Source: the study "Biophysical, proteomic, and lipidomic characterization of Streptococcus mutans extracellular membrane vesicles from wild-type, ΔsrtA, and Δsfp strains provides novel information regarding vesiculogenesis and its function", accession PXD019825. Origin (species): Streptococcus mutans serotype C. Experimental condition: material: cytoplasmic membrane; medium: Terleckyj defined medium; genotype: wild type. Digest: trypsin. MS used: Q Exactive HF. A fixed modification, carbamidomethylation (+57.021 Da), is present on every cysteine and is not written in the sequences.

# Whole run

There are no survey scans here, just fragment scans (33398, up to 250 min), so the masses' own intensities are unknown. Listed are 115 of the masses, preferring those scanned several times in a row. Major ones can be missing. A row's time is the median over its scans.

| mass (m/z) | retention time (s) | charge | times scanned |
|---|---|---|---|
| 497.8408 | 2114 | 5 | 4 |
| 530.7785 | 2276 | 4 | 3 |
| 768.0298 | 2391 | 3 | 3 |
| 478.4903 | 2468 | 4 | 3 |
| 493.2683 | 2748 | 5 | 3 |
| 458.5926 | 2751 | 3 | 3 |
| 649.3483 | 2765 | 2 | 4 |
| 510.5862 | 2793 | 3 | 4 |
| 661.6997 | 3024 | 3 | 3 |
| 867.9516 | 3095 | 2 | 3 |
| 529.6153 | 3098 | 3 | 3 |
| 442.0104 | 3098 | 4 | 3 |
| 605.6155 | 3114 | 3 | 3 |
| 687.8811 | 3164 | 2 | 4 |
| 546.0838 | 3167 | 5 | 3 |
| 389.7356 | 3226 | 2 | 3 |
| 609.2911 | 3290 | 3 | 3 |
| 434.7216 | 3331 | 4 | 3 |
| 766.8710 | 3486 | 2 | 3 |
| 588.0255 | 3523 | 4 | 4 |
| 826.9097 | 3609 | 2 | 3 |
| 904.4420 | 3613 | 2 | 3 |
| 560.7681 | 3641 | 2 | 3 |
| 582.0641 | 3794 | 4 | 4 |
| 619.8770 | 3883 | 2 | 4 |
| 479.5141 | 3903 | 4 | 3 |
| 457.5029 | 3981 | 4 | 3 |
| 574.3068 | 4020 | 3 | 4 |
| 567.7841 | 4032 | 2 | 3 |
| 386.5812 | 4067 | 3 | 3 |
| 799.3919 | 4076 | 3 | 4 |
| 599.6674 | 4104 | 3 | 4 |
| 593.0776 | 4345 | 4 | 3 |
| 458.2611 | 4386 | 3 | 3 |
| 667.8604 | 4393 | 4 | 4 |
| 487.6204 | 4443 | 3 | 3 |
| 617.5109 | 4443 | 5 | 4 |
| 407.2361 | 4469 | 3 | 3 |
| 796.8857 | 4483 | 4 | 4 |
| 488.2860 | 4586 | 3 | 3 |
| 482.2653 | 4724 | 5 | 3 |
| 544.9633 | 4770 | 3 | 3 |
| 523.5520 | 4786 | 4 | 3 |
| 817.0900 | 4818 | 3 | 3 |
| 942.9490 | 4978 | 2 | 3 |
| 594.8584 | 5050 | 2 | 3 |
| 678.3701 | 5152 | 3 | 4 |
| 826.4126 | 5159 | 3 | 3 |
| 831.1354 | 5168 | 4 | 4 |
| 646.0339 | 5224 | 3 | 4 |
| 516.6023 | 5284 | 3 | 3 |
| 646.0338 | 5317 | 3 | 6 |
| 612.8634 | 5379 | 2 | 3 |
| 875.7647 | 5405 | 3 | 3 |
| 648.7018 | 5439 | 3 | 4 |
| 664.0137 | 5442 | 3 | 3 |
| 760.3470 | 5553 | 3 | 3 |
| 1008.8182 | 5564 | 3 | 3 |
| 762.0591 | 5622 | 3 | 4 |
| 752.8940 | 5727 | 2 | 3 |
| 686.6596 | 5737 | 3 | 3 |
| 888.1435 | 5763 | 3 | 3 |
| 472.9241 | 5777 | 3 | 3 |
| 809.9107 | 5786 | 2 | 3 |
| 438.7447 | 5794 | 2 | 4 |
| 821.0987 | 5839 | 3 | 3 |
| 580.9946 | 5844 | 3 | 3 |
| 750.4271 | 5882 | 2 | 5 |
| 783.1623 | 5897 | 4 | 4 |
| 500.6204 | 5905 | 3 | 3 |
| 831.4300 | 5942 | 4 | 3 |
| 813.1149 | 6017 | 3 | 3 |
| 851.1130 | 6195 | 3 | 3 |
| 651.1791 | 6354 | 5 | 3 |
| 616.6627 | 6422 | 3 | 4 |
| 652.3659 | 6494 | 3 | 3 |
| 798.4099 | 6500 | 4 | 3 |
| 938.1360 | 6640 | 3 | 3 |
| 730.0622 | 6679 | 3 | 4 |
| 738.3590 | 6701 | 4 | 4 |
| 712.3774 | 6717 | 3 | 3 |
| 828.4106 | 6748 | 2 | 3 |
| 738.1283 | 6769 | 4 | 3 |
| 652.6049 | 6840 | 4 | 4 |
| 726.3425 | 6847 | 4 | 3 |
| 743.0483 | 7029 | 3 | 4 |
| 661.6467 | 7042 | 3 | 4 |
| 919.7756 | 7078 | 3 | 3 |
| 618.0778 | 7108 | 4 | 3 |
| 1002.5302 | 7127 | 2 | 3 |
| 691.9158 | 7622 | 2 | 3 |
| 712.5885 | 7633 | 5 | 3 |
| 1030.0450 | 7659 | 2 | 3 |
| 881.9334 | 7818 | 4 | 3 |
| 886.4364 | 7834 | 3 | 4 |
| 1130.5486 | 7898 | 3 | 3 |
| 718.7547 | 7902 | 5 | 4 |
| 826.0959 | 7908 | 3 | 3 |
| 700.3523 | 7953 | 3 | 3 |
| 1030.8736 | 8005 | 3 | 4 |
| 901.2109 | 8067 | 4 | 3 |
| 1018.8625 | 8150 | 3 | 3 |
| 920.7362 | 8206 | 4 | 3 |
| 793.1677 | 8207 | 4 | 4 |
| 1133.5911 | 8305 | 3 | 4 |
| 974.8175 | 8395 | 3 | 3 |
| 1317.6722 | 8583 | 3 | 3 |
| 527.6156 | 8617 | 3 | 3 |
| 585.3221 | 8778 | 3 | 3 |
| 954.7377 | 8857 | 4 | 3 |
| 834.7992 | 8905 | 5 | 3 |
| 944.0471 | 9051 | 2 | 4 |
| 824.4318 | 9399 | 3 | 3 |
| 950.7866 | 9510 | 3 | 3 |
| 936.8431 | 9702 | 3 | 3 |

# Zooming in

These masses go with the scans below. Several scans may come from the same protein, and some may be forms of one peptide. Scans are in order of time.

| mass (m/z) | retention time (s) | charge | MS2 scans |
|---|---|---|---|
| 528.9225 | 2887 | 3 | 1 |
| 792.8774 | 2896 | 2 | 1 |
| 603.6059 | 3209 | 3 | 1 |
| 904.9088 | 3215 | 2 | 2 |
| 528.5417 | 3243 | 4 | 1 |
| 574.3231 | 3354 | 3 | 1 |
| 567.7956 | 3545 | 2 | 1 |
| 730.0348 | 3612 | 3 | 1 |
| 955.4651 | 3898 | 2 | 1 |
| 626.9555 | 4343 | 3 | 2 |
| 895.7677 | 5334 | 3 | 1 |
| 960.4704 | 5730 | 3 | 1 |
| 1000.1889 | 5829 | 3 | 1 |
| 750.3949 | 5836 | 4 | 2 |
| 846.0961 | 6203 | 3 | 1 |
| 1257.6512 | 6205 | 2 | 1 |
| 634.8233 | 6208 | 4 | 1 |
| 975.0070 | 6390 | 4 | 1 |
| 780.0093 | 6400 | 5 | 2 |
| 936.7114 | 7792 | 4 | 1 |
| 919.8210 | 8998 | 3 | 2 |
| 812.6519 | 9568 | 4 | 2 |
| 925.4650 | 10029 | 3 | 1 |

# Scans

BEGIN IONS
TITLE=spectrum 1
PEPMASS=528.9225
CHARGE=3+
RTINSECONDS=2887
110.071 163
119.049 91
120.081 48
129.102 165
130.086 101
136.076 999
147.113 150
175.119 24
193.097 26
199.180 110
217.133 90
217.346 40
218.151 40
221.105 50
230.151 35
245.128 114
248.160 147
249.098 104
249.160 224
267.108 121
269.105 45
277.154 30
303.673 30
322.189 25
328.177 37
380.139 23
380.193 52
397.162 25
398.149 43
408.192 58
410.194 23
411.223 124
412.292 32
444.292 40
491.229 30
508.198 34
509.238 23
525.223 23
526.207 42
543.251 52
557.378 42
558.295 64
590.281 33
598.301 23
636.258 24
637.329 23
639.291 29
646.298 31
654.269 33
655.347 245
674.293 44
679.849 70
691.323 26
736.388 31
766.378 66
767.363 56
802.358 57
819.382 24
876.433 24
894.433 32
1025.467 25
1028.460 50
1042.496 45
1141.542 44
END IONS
Interpreted peaks:
Imm-Y	136.076
y5+	655.347
a2+	249.160
y1-H2O+	129.102
Imm-H	110.071
y1+	147.113
y2+	248.160
y3+	411.223
internal-EH	267.108
internal-PF	245.128
internal-EH-H2O	249.098
y1-NH3+	130.086
internal-PF-CO	217.133
y6-NH3+	766.378
y4+	558.295
internal-PFY	408.192
b6+	802.358
b4+	543.251
internal-LEH	380.193
Imm-F	120.081
y8+	1042.496
internal-HM	269.105
b5+	674.293
internal-EHM	398.149
internal-EHMQ	526.207
y5++	328.177
y2-H2O+	230.151
y9++	590.281
y7-NH3+	894.433
y10-NH3++	646.298
b2+	277.154
internal-HMQ	397.162
y8-NH3+	1025.467
internal-EHM-H2O	380.139
internal-PFYT	509.238
y5-H2O+	637.329
internal-HMQQ	525.223
Putative IDs:
1. YLEHMQQPFYTK: firm
Protein: Sulfatase N-terminal domain-containing protein (SMU_775c, Q8DUW6)

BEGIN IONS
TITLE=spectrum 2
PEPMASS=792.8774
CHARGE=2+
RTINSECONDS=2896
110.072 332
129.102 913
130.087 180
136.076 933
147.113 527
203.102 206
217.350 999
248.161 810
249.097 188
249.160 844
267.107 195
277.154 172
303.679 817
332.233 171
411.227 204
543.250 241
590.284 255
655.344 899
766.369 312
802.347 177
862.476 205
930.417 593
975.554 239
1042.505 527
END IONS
The same neutral mass as scan 1, in a different charge state and at about the same time. The peaks in common include that scan's b4+, b6+, y1+, y2+, y3+, y5+, y8+ and y9++.
Interpreted peaks:
Imm-Y	136.076
y1-H2O+	129.102
y5+	655.344
a2+	249.160
y2+	248.161
b7+	930.417
y1+	147.113
y8+	1042.505
Imm-H	110.072
y6-NH3+	766.369
y9++	590.284
b4+	543.250
y3+	411.227
internal-EH	267.107
internal-EH-H2O	249.097
y1-NH3+	130.087
b6+	802.347
b2+	277.154
Putative IDs:
1. YLEHMQQPFYTK: firm
Protein: Sulfatase N-terminal domain-containing protein (SMU_775c, Q8DUW6)

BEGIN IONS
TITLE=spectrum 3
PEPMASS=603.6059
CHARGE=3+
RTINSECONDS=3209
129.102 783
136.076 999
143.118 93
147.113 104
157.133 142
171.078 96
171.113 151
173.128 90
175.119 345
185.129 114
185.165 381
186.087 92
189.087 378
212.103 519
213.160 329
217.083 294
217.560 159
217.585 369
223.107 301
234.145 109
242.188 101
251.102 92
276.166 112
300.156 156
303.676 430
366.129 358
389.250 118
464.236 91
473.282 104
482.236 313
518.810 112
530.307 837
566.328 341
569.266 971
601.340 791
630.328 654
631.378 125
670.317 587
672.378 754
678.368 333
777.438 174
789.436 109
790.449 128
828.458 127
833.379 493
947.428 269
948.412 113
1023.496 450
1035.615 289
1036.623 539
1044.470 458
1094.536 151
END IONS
Interpreted peaks:
Imm-Y	136.076
y5+	569.266
y6+	670.317
y7+	833.379
y9+	1044.470
a2+	189.087
y1+	175.119
y4+	482.236
b2+	217.083
y8+	947.428
Putative IDs:
1. SEGNYITPNYTSYSGR: firm
Protein: Sulfatase N-terminal domain-containing protein (SMU_775c, Q8DUW6)
Likely also present: LADMVTLTESK [z=2] - y1+ 147.113, b2+ 185.129, y2+ 234.145, b3+ 300.156, y4+ 464.236, y6+ 678.368, y7+ 777.438, y9+ 1023.496, y10+ 1094.536

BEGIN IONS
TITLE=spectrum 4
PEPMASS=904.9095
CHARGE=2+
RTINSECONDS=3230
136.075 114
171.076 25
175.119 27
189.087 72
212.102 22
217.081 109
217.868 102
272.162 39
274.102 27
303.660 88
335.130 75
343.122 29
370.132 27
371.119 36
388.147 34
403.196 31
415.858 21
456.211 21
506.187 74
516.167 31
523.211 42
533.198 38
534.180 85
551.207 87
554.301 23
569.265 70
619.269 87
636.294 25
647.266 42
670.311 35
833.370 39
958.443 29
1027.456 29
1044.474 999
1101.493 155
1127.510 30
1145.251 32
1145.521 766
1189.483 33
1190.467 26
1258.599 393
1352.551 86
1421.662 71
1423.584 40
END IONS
The same neutral mass as scan 3, in a different charge state and at about the same time. Shared peaks include scan 3's b2+, y1+, y5+, y6+, y7+ and y9+.
Interpreted peaks:
y9+	1044.474
y10+	1145.521
y11+	1258.599
Imm-Y	136.075
b2+	217.081
b5+	551.207
b5-NH3+	534.180
a2+	189.087
y12+	1421.662
y5+	569.265
a5+	523.211
b6-NH3+	647.266
y7+	833.370
b5-H2O+	533.198
b4-NH3+	371.119
y6+	670.311
b4+	388.147
y10-H2O+	1127.510
y9-NH3+	1027.456
y1+	175.119
b4-H2O+	370.132
b3+	274.102
internal-PN	212.102
Putative IDs:
1. SEGNYITPNYTSYSGR: firm
Protein: Sulfatase N-terminal domain-containing protein (SMU_775c, Q8DUW6)

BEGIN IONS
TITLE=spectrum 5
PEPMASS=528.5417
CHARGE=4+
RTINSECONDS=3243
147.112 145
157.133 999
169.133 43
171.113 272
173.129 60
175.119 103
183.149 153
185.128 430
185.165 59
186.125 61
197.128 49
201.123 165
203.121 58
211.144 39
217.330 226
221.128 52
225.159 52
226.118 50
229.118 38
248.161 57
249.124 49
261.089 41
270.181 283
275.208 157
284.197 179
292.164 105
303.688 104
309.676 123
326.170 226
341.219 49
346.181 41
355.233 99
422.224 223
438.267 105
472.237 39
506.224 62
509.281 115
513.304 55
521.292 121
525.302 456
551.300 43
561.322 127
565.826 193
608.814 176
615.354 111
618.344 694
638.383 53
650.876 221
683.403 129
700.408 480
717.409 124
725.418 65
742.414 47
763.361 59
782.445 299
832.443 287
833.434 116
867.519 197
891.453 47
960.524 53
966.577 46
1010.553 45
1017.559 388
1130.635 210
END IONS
Interpreted peaks:
y4+	525.302
y7+	782.445
b11++	608.814
y2+	275.208
y1+	147.112
y3+	438.267
y6+	725.418
b4+	506.224
b7+	763.361
y5+	638.383
b8+	891.453
y9+	1010.553
b10++	551.300
Putative IDs:
1. FDKDSGLKPIDIGSISYKK: firm
Protein: Sulfatase N-terminal domain-containing protein (SMU_775c, Q8DUW6)
Likely also present: AIVAVLGKDVPVSSTK [z=3] - b2+ 185.128, y2+ 248.161, b3+ 284.197, b4+ 355.233, y4+ 422.224, y5+ 521.292, y6+ 618.344, y7+ 717.409, y8+ 832.443, y10+ 1017.559, y11+ 1130.635

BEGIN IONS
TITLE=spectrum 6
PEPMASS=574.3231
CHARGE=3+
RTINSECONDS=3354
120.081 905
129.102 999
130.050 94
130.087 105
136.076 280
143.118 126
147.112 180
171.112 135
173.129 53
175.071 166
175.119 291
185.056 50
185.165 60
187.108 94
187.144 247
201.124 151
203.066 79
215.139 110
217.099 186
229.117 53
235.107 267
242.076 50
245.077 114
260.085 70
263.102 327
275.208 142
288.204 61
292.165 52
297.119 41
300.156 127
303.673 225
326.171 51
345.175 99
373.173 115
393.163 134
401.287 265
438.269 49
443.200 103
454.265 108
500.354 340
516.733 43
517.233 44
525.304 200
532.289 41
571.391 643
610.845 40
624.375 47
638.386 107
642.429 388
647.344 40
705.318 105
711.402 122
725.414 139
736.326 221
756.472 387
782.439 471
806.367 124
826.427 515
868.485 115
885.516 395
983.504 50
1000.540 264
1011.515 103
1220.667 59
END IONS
Relative to scan 5, this peptide measures about 390.19 Da lighter. Recurring here: that scan's y1+, y2+, y3+, y4+, y5+, y6+ and y7+. Moved by the same mass: scan 5's b7+ to 373.173 (b4+ here).
Interpreted peaks:
y1-H2O+	129.102
b8+	826.427
y7+	782.439
Imm-Y	136.076
y4+	525.304
y1+	147.112
a2+	175.071
y2+	275.208
y6+	725.414
b7+	711.402
b4+	373.173
internal-KPID	454.265
y5+	638.386
y1-NH3+	130.087
a4+	345.175
b2+	203.066
b3+	260.085
y11+	1220.667
internal-PID	326.171
b3-H2O+	242.076
b2-H2O+	185.056
y3+	438.269
y11++	610.845
Putative IDs:
1. DSGLKPIDIGSISYKK: firm
Protein: Sulfatase N-terminal domain-containing protein (SMU_775c, Q8DUW6)
Likely also present: FDENAAVIIR [z=2] - y1+ 175.119, b2+ 263.102, y2+ 288.204, y3+ 401.287, y4+ 500.354, y5+ 571.391, y6+ 642.429, y7+ 756.472, y8+ 885.516, y9+ 1000.540

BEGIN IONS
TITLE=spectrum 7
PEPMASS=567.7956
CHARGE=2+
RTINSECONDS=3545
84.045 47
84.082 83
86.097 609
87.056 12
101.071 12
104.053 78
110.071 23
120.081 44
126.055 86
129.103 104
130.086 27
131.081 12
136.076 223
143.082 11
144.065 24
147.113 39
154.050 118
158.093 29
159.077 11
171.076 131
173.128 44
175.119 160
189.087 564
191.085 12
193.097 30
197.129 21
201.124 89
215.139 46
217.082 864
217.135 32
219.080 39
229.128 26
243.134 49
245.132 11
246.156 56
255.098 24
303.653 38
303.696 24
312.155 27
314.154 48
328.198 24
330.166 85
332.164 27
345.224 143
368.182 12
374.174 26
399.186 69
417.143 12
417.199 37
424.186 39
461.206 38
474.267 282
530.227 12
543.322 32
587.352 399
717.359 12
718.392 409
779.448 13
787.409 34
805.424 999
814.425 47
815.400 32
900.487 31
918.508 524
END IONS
Interpreted peaks:
y7+	805.424
b2+	217.082
Imm-L/I	86.097
a2+	189.087
y8+	918.508
y6+	718.392
y5+	587.352
y4+	474.267
y1+	175.119
y3+	345.224
internal-LS	201.124
b3+	330.166
Imm-M	104.053
b4-H2O+	399.186
y2+	246.156
internal-EL	243.134
internal-LSM-H2O	314.154
Imm-E-H2O	84.045
internal-EL-CO	215.139
internal-LS-CO	173.128
internal-SM	219.080
internal-ELSM	461.206
b4+	417.199
y7-H2O+	787.409
internal-MI-CO	217.135
y1-NH3+	158.093
b3-H2O+	312.155
internal-LSM	332.164
y2-NH3+	229.128
internal-MIE	374.174
y3-NH3+	328.198
internal-SM-CO	191.085
b5-H2O+	530.227
internal-MI	245.132
Putative IDs:
1. SELSMIEVAR: firm
Protein: Probable DNA-directed RNA polymerase subunit delta (rpoE, Q8DWG2)

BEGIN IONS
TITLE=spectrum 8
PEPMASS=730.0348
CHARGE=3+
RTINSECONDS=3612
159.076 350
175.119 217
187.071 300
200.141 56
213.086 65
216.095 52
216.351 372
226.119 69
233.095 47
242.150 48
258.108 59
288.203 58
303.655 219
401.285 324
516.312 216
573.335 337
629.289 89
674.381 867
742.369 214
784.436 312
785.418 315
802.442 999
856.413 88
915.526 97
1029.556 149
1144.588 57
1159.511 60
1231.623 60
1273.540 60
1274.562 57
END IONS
Interpreted peaks:
y7+	802.442
y6+	674.381
a2+	159.076
y5+	573.335
y3+	401.285
y7-NH3+	785.418
y7-H2O+	784.436
b2+	187.071
y1+	175.119
y4+	516.312
b7+	742.369
y9+	1029.556
y8+	915.526
b6+	629.289
b8+	856.413
b12+	1273.540
b11+	1159.511
y11+	1231.623
b3+	258.108
y2+	288.203
y10+	1144.588
internal-QL	242.150
Putative IDs:
1. DAADKQLNTSDNIQTGDLLR: firm
Protein: Sulfatase N-terminal domain-containing protein (SMU_775c, Q8DUW6)

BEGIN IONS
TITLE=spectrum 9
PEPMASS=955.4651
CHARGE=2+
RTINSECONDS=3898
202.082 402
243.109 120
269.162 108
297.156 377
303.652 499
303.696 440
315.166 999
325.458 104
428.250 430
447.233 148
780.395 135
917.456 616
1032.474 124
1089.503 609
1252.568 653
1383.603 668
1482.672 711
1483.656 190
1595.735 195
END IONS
Interpreted peaks:
b3+	315.166
y13+	1482.672
y12+	1383.603
y11+	1252.568
y8+	917.456
y10+	1089.503
b4+	428.250
b2+	202.082
b3-H2O+	297.156
y4+	447.233
y7+	780.395
y9+	1032.474
Putative IDs:
1. NSIIVMYGDHYGIANSR: firm
Protein: Sulfatase N-terminal domain-containing protein (SMU_775c, Q8DUW6)

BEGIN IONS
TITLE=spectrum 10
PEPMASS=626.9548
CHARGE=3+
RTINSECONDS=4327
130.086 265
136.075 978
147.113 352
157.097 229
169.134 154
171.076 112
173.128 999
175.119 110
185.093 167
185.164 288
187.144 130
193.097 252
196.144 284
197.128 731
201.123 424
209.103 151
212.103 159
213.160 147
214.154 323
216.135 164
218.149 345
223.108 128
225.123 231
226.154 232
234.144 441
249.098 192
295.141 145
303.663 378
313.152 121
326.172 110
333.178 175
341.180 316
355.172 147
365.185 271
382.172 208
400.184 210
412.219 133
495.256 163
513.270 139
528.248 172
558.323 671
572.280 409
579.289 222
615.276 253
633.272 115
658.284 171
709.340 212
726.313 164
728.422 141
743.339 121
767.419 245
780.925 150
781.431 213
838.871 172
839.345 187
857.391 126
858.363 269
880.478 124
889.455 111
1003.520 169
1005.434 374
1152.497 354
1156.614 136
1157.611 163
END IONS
Interpreted peaks:
Imm-Y	136.075
y2+	234.144
b5-H2O+	572.280
y8+	1005.434
y9+	1152.497
y1+	147.113
a2+	214.154
y3+	365.185
y7+	858.363
y1-NH3+	130.086
y5+	615.276
b2-NH3+	225.123
b6-H2O+	709.340
y4+	528.248
y2-H2O+	216.135
y6-NH3+	726.313
b6-H2O++	355.172
b7-NH3+	857.391
y6+	743.339
Putative IDs:
1. QLGYQHFFDQSYMSK: firm
Protein: Sulfatase N-terminal domain-containing protein (SMU_775c, Q8DUW6)
Likely also present: SPNTIVLDTPVAHAEDLGLPKDAK [z=4] - b2+ 185.093, y2+ 218.149, y3+ 333.178, b4+ 400.184, b5+ 513.270, y5+ 558.323, y11+ 1156.614

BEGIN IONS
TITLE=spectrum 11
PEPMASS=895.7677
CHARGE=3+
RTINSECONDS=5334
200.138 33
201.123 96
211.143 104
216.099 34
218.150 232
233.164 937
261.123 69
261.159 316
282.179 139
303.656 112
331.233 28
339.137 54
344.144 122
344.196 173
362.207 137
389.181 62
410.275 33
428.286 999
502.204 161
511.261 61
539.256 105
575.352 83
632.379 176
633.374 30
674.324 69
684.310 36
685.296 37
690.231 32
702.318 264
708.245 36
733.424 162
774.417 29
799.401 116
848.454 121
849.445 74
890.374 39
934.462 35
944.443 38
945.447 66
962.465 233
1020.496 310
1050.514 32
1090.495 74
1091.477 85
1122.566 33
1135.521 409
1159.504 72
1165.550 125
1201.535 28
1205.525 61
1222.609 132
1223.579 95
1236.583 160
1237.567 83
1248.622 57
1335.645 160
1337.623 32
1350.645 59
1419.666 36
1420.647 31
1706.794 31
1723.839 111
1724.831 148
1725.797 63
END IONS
Interpreted peaks:
y4+	428.286
a2+	233.164
y11+	1135.521
b2+	261.159
y10+	1020.496
b8+	962.465
y2+	218.150
y6+	632.379
b3-H2O+	344.196
y7+	733.424
internal-SNHY	502.204
y13+	1335.645
y16+ iso1	1724.831
internal-PLA	282.179
b3+	362.207
b10+	1222.609
y8+	848.454
b7+	799.401
y16+	1723.839
internal-PL	211.143
y2-NH3+	201.123
y5+	575.352
internal-YP	261.123
b8-NH3+	945.447
internal-PYQ	389.181
b11+	1350.645
y12+	1248.622
b12-H2O+	1419.666
internal-QS	216.099
y4-H2O+	410.275
y2-H2O+	200.138
b12-NH3+	1420.647
y16-NH3+	1706.794
y3+	331.233
Putative IDs:
1. FITVSNHYPYQSLDGDDTGFPLAK: firm
Protein: Sulfatase N-terminal domain-containing protein (SMU_775c, Q8DUW6)

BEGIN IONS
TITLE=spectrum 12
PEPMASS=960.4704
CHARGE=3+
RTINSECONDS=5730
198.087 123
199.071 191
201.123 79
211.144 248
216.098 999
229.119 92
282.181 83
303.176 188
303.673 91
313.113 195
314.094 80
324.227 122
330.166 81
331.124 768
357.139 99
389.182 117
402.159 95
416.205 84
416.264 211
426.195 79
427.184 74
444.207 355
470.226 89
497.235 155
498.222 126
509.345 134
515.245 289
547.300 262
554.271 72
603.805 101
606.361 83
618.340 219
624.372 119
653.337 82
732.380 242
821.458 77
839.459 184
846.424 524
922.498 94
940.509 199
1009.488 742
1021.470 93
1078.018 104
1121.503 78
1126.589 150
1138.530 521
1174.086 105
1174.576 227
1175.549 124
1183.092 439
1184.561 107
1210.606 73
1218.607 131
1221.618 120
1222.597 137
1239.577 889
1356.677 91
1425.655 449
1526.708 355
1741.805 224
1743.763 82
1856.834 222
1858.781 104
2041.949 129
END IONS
Interpreted peaks:
b2+	216.098
y10+	1239.577
b3+	331.124
y8+	1009.488
y7+	846.424
y9+	1138.530
y11+	1425.655
y20++	1183.092
b4+	444.207
y12+	1526.708
b5+	515.245
y4+	547.300
internal-PL	211.144
y6+	732.380
y20-NH3++	1174.576
y14+	1741.805
y15+	1856.834
y5+	618.340
y3+	416.264
b3-H2O+	313.113
b2-NH3+	199.071
y2+	303.176
b5-H2O+	497.235
internal-PLLGK	509.345
y21++	1218.607
y17+	2041.949
b5-NH3+	498.222
b2-H2O+	198.087
internal-PLL	324.227
internal-PLLGKD	624.372
internal-TWT	389.182
y20-H2O++	1174.086
y18++	1078.018
y17++	1021.470
internal-DL	229.119
internal-LAP	282.181
internal-TDL	330.166
b3-NH3+	314.094
internal-DL-CO	201.123
b4-H2O+	426.195
y9-NH3+	1121.503
b4-NH3+	427.184
Putative IDs:
1. NTDLAPLLGKDSQTWTEYNNAMLQR: firm
Protein: Sulfatase N-terminal domain-containing protein (SMU_775c, Q8DUW6)

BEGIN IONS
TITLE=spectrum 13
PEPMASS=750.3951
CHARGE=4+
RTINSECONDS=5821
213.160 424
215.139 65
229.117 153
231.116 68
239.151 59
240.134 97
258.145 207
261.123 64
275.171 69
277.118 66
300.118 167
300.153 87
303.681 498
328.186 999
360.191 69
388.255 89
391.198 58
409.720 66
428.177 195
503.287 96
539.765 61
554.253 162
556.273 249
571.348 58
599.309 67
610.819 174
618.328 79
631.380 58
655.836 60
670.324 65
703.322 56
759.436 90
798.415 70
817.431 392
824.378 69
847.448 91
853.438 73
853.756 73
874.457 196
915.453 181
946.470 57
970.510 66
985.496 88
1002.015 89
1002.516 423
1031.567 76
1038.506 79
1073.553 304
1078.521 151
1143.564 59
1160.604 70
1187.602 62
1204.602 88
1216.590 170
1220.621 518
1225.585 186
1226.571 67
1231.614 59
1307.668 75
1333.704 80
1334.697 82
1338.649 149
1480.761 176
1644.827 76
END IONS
Interpreted peaks:
b3+	328.186
y10+	1220.621
b2+	213.160
y8+	1002.516
y9+	1073.553
internal-PSDQK	556.273
y2-NH3+	258.145
y7+	874.457
internal-PSDQ	428.177
y12+	1480.761
y10++	610.819
internal-PSD	300.118
internal-ID	229.117
y4+	503.287
y6+	759.436
y16++	1002.015
y3+	388.255
y8-NH3+	985.496
y11+ iso1	1334.697
y11+	1333.704
y21+++	853.438
internal-PYV	360.191
y2+	275.171
internal-PYVYF	670.324
internal-PY	261.123
y19++	1187.602
y5+	631.380
Putative IDs:
1. VIDLPSDQKPYVYFIFAQDQKDLQK: firm
Protein: Amino acid ABC transporter substrate-binding protein (IGS65_008915, A0AAX1K2E1)

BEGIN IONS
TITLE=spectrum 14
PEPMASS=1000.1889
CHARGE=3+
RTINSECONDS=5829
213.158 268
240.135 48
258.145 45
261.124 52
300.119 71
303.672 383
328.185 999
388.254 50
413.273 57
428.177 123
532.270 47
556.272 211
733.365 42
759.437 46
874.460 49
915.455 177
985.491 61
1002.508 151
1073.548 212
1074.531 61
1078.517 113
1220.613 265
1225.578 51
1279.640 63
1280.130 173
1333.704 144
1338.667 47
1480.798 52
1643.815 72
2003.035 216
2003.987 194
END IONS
The same neutral mass as scan 13, at another charge and at about the same time. Shared peaks include that scan's b3+, y3+, y6+, y7+, y8+, y9+, y10+ and y11+.
Interpreted peaks:
b3+	328.185
b2+	213.158
y10+	1220.613
y16+	2003.035
y9+	1073.548
internal-PSDQK	556.272
y8+	1002.508
y11+	1333.704
internal-PSDQ	428.177
y13+	1643.815
internal-PSD	300.119
y21++	1279.640
y8-NH3+	985.491
y12+	1480.798
internal-PY	261.124
y3+	388.254
y7+	874.460
b12-NH3+	1338.667
y6+	759.437
y2-NH3+	258.145
Putative IDs:
1. VIDLPSDQKPYVYFIFAQDQKDLQK: firm
Protein: Amino acid ABC transporter substrate-binding protein (IGS65_008915, A0AAX1K2E1)

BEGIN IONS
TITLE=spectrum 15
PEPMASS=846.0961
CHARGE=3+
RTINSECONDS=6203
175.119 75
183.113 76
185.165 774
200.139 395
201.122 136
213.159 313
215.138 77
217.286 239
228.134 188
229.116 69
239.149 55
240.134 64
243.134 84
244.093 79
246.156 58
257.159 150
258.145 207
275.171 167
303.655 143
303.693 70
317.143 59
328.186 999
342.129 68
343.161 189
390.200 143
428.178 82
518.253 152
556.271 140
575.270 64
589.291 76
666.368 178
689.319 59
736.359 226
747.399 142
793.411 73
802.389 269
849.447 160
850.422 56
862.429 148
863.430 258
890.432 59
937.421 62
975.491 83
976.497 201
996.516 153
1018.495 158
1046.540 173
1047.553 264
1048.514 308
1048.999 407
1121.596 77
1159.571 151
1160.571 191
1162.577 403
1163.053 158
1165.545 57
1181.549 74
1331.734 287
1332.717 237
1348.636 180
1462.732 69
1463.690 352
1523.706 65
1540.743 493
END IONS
Relative to scan 14, this peptide measures about 462.28 Da lighter. Recurring here: scan 14's b2+ and b3+. Shifted by that mass, divided by the ion's charge: scan 14's y21++ to 1048.514 (y17++ here).
Interpreted peaks:
b3+	328.186
a2+	185.165
b13+	1540.743
y19++	1162.577
b2+	213.159
y17++	1048.514
y6+	736.359
y2-NH3+	258.145
y9+ iso1	1160.571
y2+	275.171
y7+	849.447
y8+	996.516
y4+	518.253
y9+	1159.571
y2-H2O+	257.159
a8+	862.429
y3+	390.200
internal-ID-CO	201.122
internal-QD	244.093
y5+	589.291
internal-ID	229.116
b8+	890.432
Putative IDs:
1. VIDLPSDQKPYVYFIFAQDQK and a sodium ion in place of a proton (+21.982 Da), position not fixed by the fragments: good
Protein: Amino acid ABC transporter substrate-binding protein (IGS65_008915, A0AAX1K2E1)

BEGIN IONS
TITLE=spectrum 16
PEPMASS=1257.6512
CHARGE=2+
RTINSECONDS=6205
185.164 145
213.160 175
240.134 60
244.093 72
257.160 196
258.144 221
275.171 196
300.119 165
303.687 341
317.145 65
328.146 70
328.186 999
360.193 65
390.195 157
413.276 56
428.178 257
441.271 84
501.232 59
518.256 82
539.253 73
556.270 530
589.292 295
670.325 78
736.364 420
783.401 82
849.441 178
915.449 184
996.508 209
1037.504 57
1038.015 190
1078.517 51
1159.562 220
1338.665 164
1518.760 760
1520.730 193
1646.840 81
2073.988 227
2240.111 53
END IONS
Against scan 15, the neutral mass is about 21.98 Da lighter. The peaks in common include scan 15's y2+, y3+, y4+, y5+, y6+, y7+, y8+ and y9+. Moved by the same mass, divided by the ion's charge: scan 15's b13+ to 1518.760, y17++ to 1037.504.
Interpreted peaks:
b3+	328.186
b13+	1518.760
internal-PSDQK	556.270
y6+	736.364
y5+	589.292
internal-PSDQ	428.178
y17+	2073.988
y2-NH3+	258.144
y9+	1159.562
y8+	996.508
y2-H2O+	257.160
y2+	275.171
y7+	849.441
b2+	213.160
internal-PSD	300.119
b12-NH3+	1338.665
y3+	390.195
a2+	185.164
b4+	441.271
y4+	518.256
internal-PYVYFI	783.401
y13+	1646.840
internal-DQ	244.093
y4-NH3+	501.232
y17++	1037.504
a4+	413.276
b19+	2240.111
Putative IDs:
1. VIDLPSDQKPYVYFIFAQDQK: firm
Protein: Amino acid ABC transporter substrate-binding protein (IGS65_008915, A0AAX1K2E1)

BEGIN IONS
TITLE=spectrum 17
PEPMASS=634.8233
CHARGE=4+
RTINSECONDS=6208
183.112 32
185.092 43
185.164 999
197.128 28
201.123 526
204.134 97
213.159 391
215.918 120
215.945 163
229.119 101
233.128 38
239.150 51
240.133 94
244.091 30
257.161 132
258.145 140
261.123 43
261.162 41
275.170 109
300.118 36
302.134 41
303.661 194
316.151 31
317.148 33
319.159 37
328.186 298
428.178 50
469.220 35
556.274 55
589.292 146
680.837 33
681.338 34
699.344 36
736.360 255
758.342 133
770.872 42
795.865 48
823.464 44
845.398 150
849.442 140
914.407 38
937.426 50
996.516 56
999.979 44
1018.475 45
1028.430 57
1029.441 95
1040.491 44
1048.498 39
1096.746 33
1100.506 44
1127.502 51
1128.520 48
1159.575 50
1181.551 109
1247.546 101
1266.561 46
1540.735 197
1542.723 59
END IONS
Same neutral mass and time as scan 15, whose b13+, y2+, y5+, y6+, y7+, y8+, y9+ and y17++ recur. So this is probably the same peptide, although on its own this scan gives no match.
Interpreted peaks: -
Putative IDs: no confident match

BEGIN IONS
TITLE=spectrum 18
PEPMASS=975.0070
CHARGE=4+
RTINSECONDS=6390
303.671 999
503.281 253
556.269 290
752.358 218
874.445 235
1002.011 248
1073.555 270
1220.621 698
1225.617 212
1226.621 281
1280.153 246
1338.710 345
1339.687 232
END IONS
Interpreted peaks:
y10+	1220.621
b12+	1338.710
internal-PSDQK	556.269
y9+	1073.555
y4+	503.281
y16++	1002.011
b16-H2O++	874.445
b7-H2O+	752.358
Putative IDs:
1. EQGLDNLKVIDLPSDQKPYVYFIFAQDQKDLQK isolated at M+1: speculative
2. EQGLDN(+0.98)LKVIDLPSDQKPYVYFIFAQDQKDLQK: speculative
3. EQGLDNLKVIDLPSDQ(+0.98)KPYVYFIFAQDQKDLQK: speculative
Deamidation and a 13C precursor both add about 1 Da.
Protein: Amino acid ABC transporter substrate-binding protein (IGS65_008915, A0AAX1K2E1), if the peptide is right

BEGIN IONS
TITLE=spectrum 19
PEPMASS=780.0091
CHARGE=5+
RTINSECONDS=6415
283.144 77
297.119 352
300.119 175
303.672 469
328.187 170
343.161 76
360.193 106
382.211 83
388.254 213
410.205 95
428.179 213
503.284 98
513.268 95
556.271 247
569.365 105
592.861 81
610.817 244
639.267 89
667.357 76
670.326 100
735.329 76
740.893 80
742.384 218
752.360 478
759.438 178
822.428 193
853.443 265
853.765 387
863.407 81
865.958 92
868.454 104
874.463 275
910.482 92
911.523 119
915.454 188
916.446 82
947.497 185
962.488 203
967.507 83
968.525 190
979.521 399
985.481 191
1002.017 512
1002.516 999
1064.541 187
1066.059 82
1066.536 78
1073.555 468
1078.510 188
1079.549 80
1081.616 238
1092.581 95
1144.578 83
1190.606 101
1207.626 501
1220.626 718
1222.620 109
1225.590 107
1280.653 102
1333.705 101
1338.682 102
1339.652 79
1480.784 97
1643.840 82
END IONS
Against scan 13, this peptide measures about 897.46 Da heavier. Shared peaks include that scan's y8+, y9+, y10+, y10++, y11+, y12+, y16++ and y21+++.
Interpreted peaks:
y8+	1002.516
y10+	1220.626
y16++	1002.017
b11-H2O+	1207.626
b7-H2O+	752.360
y9+	1073.555
b9-H2O+	979.521
b3-H2O+	297.119
y7+	874.463
y21+++	853.443
internal-PSDQK	556.271
y10++	610.817
internal-PSDQ	428.179
y3+	388.254
y13++	822.428
y8-NH3+	985.481
b17++	947.497
y6+	759.438
internal-PSD	300.119
internal-VID	328.187
y20-NH3++	1222.620
internal-PYV	360.193
b23++	1338.682
y11+	1333.705
internal-PYVYF	670.326
y4+	503.284
y12+	1480.784
b4-H2O+	410.205
b6-H2O+	639.267
y17++	1066.059
y13+	1643.840
y12++	740.893
internal-LDN	343.161
y11++	667.357
Putative IDs:
1. EQGLDNLKVIDLPSDQKPYVYFIFAQDQKDLQK: good
Protein: Amino acid ABC transporter substrate-binding protein (IGS65_008915, A0AAX1K2E1)

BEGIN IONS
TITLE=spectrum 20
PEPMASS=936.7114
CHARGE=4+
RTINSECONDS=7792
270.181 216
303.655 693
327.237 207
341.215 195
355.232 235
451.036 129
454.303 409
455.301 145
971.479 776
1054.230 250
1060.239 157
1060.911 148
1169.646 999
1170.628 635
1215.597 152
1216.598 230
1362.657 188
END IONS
Interpreted peaks:
y10+	1169.646
b9+	971.479
b12+	1362.657
b11+	1215.597
Putative IDs:
1. SDADIREALPFFYSDLNTDGSFIPLGENKWGLR: tentative
Protein: Probable DNA-directed RNA polymerase subunit delta (rpoE, Q8DWG2), if the peptide is right

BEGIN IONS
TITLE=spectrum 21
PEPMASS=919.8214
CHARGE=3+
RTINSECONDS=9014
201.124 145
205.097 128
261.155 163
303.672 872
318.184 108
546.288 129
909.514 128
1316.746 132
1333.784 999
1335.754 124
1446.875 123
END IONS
Interpreted peaks:
y12+	1333.784
y2+	261.155
internal-IS	201.124
y12-NH3+	1316.746
y5+	546.288
b2+	205.097
y8+	909.514
y13+	1446.875
b3+	318.184
Putative IDs:
1. GFISNTYGGEVDALPTLLHLLGIDNK: good
Protein: Sulfatase N-terminal domain-containing protein (SMU_775c, Q8DUW6)

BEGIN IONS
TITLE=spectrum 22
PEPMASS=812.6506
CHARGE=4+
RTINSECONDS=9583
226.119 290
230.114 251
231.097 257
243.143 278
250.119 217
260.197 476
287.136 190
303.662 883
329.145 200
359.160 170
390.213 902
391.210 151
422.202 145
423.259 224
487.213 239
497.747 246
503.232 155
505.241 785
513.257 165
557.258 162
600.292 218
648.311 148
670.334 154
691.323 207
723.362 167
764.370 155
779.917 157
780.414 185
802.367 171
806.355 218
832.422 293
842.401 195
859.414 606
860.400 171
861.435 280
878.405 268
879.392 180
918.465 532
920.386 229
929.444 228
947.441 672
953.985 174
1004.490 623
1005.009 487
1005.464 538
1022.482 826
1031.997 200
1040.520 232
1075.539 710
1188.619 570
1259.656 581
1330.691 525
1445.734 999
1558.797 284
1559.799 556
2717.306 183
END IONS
Interpreted peaks:
y12+	1445.734
b9+	1022.482
y8+	1075.539
y7+	947.441
y17++	1004.490
b8+	859.414
y10+	1259.656
y9+	1188.619
b9-NH3+	1005.464
y15++	918.465
y11+	1330.691
y2+	260.197
y6+	832.422
y13+	1558.797
y14++	861.435
b2+	231.097
y7-H2O+	929.444
y3+	423.259
b8-NH3+	842.401
internal-TAN	287.136
y13++ iso1	780.414
y16++	953.985
y12++	723.362
b5-H2O+	557.258
y13++	779.917
b9-NH3++	503.232
b6-H2O+	670.334
Putative IDs:
1. TEDKTINGYFATANYLDAAIKDFFDYLK: firm
Protein: Sulfatase N-terminal domain-containing protein (SMU_775c, Q8DUW6)

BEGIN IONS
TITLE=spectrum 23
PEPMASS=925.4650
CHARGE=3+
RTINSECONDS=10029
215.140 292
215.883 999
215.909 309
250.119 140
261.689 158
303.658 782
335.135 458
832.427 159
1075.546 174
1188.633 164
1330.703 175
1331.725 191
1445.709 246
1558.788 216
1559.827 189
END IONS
Compared with scan 22, this peptide measures about 473.20 Da lighter. The peaks in common include that scan's y6+, y8+, y9+, y11+ and y12+.
Interpreted peaks:
internal-NGY	335.135
b2+	215.140
y12+	1445.709
y11+	1330.703
y8+	1075.546
y9+	1188.633
y6+	832.427
Putative IDs:
1. TINGYFATANYLDAAIKDFFDYLK: good
Protein: Sulfatase N-terminal domain-containing protein (SMU_775c, Q8DUW6)

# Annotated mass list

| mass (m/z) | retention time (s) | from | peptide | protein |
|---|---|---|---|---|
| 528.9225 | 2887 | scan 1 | YLEHMQQPFYTK | Sulfatase N-terminal domain-containing protein (Q8DUW6) |
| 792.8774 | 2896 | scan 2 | YLEHMQQPFYTK | Sulfatase N-terminal domain-containing protein (Q8DUW6) |
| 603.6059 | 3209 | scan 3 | SEGNYITPNYTSYSGR | Sulfatase N-terminal domain-containing protein (Q8DUW6) |
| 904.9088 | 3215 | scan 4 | SEGNYITPNYTSYSGR | Sulfatase N-terminal domain-containing protein (Q8DUW6) |
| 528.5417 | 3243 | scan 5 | FDKDSGLKPIDIGSISYKK | Sulfatase N-terminal domain-containing protein (Q8DUW6) |
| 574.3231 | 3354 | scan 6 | DSGLKPIDIGSISYKK | Sulfatase N-terminal domain-containing protein (Q8DUW6) |
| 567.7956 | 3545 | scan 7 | SELSMIEVAR | rpoE |
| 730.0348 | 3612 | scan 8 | DAADKQLNTSDNIQTGDLLR | Sulfatase N-terminal domain-containing protein (Q8DUW6) |
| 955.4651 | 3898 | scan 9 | NSIIVMYGDHYGIANSR | Sulfatase N-terminal domain-containing protein (Q8DUW6) |
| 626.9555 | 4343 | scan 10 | QLGYQHFFDQSYMSK | Sulfatase N-terminal domain-containing protein (Q8DUW6) |
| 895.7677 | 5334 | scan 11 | FITVSNHYPYQSLDGDDTGFPLAK | Sulfatase N-terminal domain-containing protein (Q8DUW6) |
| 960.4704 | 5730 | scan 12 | NTDLAPLLGKDSQTWTEYNNAMLQR | Sulfatase N-terminal domain-containing protein (Q8DUW6) |
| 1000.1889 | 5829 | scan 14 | VIDLPSDQKPYVYFIFAQDQKDLQK | Amino acid ABC transporter substrate-binding protein (A0AAX1K2E1) |
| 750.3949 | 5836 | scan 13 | VIDLPSDQKPYVYFIFAQDQKDLQK | Amino acid ABC transporter substrate-binding protein (A0AAX1K2E1) |
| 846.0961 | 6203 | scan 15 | VIDLPSDQKPYVYFIFAQDQK plus a sodium ion in place of a proton (+21.982 Da), site not determined | Amino acid ABC transporter substrate-binding protein (A0AAX1K2E1) |
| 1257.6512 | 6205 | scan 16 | VIDLPSDQKPYVYFIFAQDQK | Amino acid ABC transporter substrate-binding protein (A0AAX1K2E1) |
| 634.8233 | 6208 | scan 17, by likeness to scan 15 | VIDLPSDQKPYVYFIFAQDQK with a sodium ion in place of a proton (+21.982 Da) (unlocalised) | Amino acid ABC transporter substrate-binding protein (A0AAX1K2E1) |
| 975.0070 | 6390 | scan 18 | EQGLDNLKVIDLPSDQKPYVYFIFAQDQKDLQK isolated at M+1 (only a guess) | Amino acid ABC transporter substrate-binding protein (A0AAX1K2E1), if the peptide is right |
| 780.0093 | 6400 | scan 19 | EQGLDNLKVIDLPSDQKPYVYFIFAQDQKDLQK | Amino acid ABC transporter substrate-binding protein (A0AAX1K2E1) |
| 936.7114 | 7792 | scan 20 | SDADIREALPFFYSDLNTDGSFIPLGENKWGLR (uncertain) | rpoE, if the peptide is right |
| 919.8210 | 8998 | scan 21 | GFISNTYGGEVDALPTLLHLLGIDNK | Sulfatase N-terminal domain-containing protein (Q8DUW6) |
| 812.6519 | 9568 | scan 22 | TEDKTINGYFATANYLDAAIKDFFDYLK | Sulfatase N-terminal domain-containing protein (Q8DUW6) |
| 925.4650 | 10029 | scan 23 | TINGYFATANYLDAAIKDFFDYLK | Sulfatase N-terminal domain-containing protein (Q8DUW6) |

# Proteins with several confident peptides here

- Scans 1, 2, 3, 4, 5, 6, 8, 9, 10, 11, 12, 21, 22 and 23: 12 peptides of Sulfatase N-terminal domain-containing protein (SMU_775c, Q8DUW6). These scans cover residues 373-387, 410-473, 480-521, 534-559, 581-596 and 622-660 of its 717 residues.
- Scans 13, 14, 15, 16 and 19: 3 peptides of Amino acid ABC transporter substrate-binding protein (IGS65_008915, A0AAX1K2E1). These scans cover residues 200-232 of its 267 residues. Scan 18 may belong here too.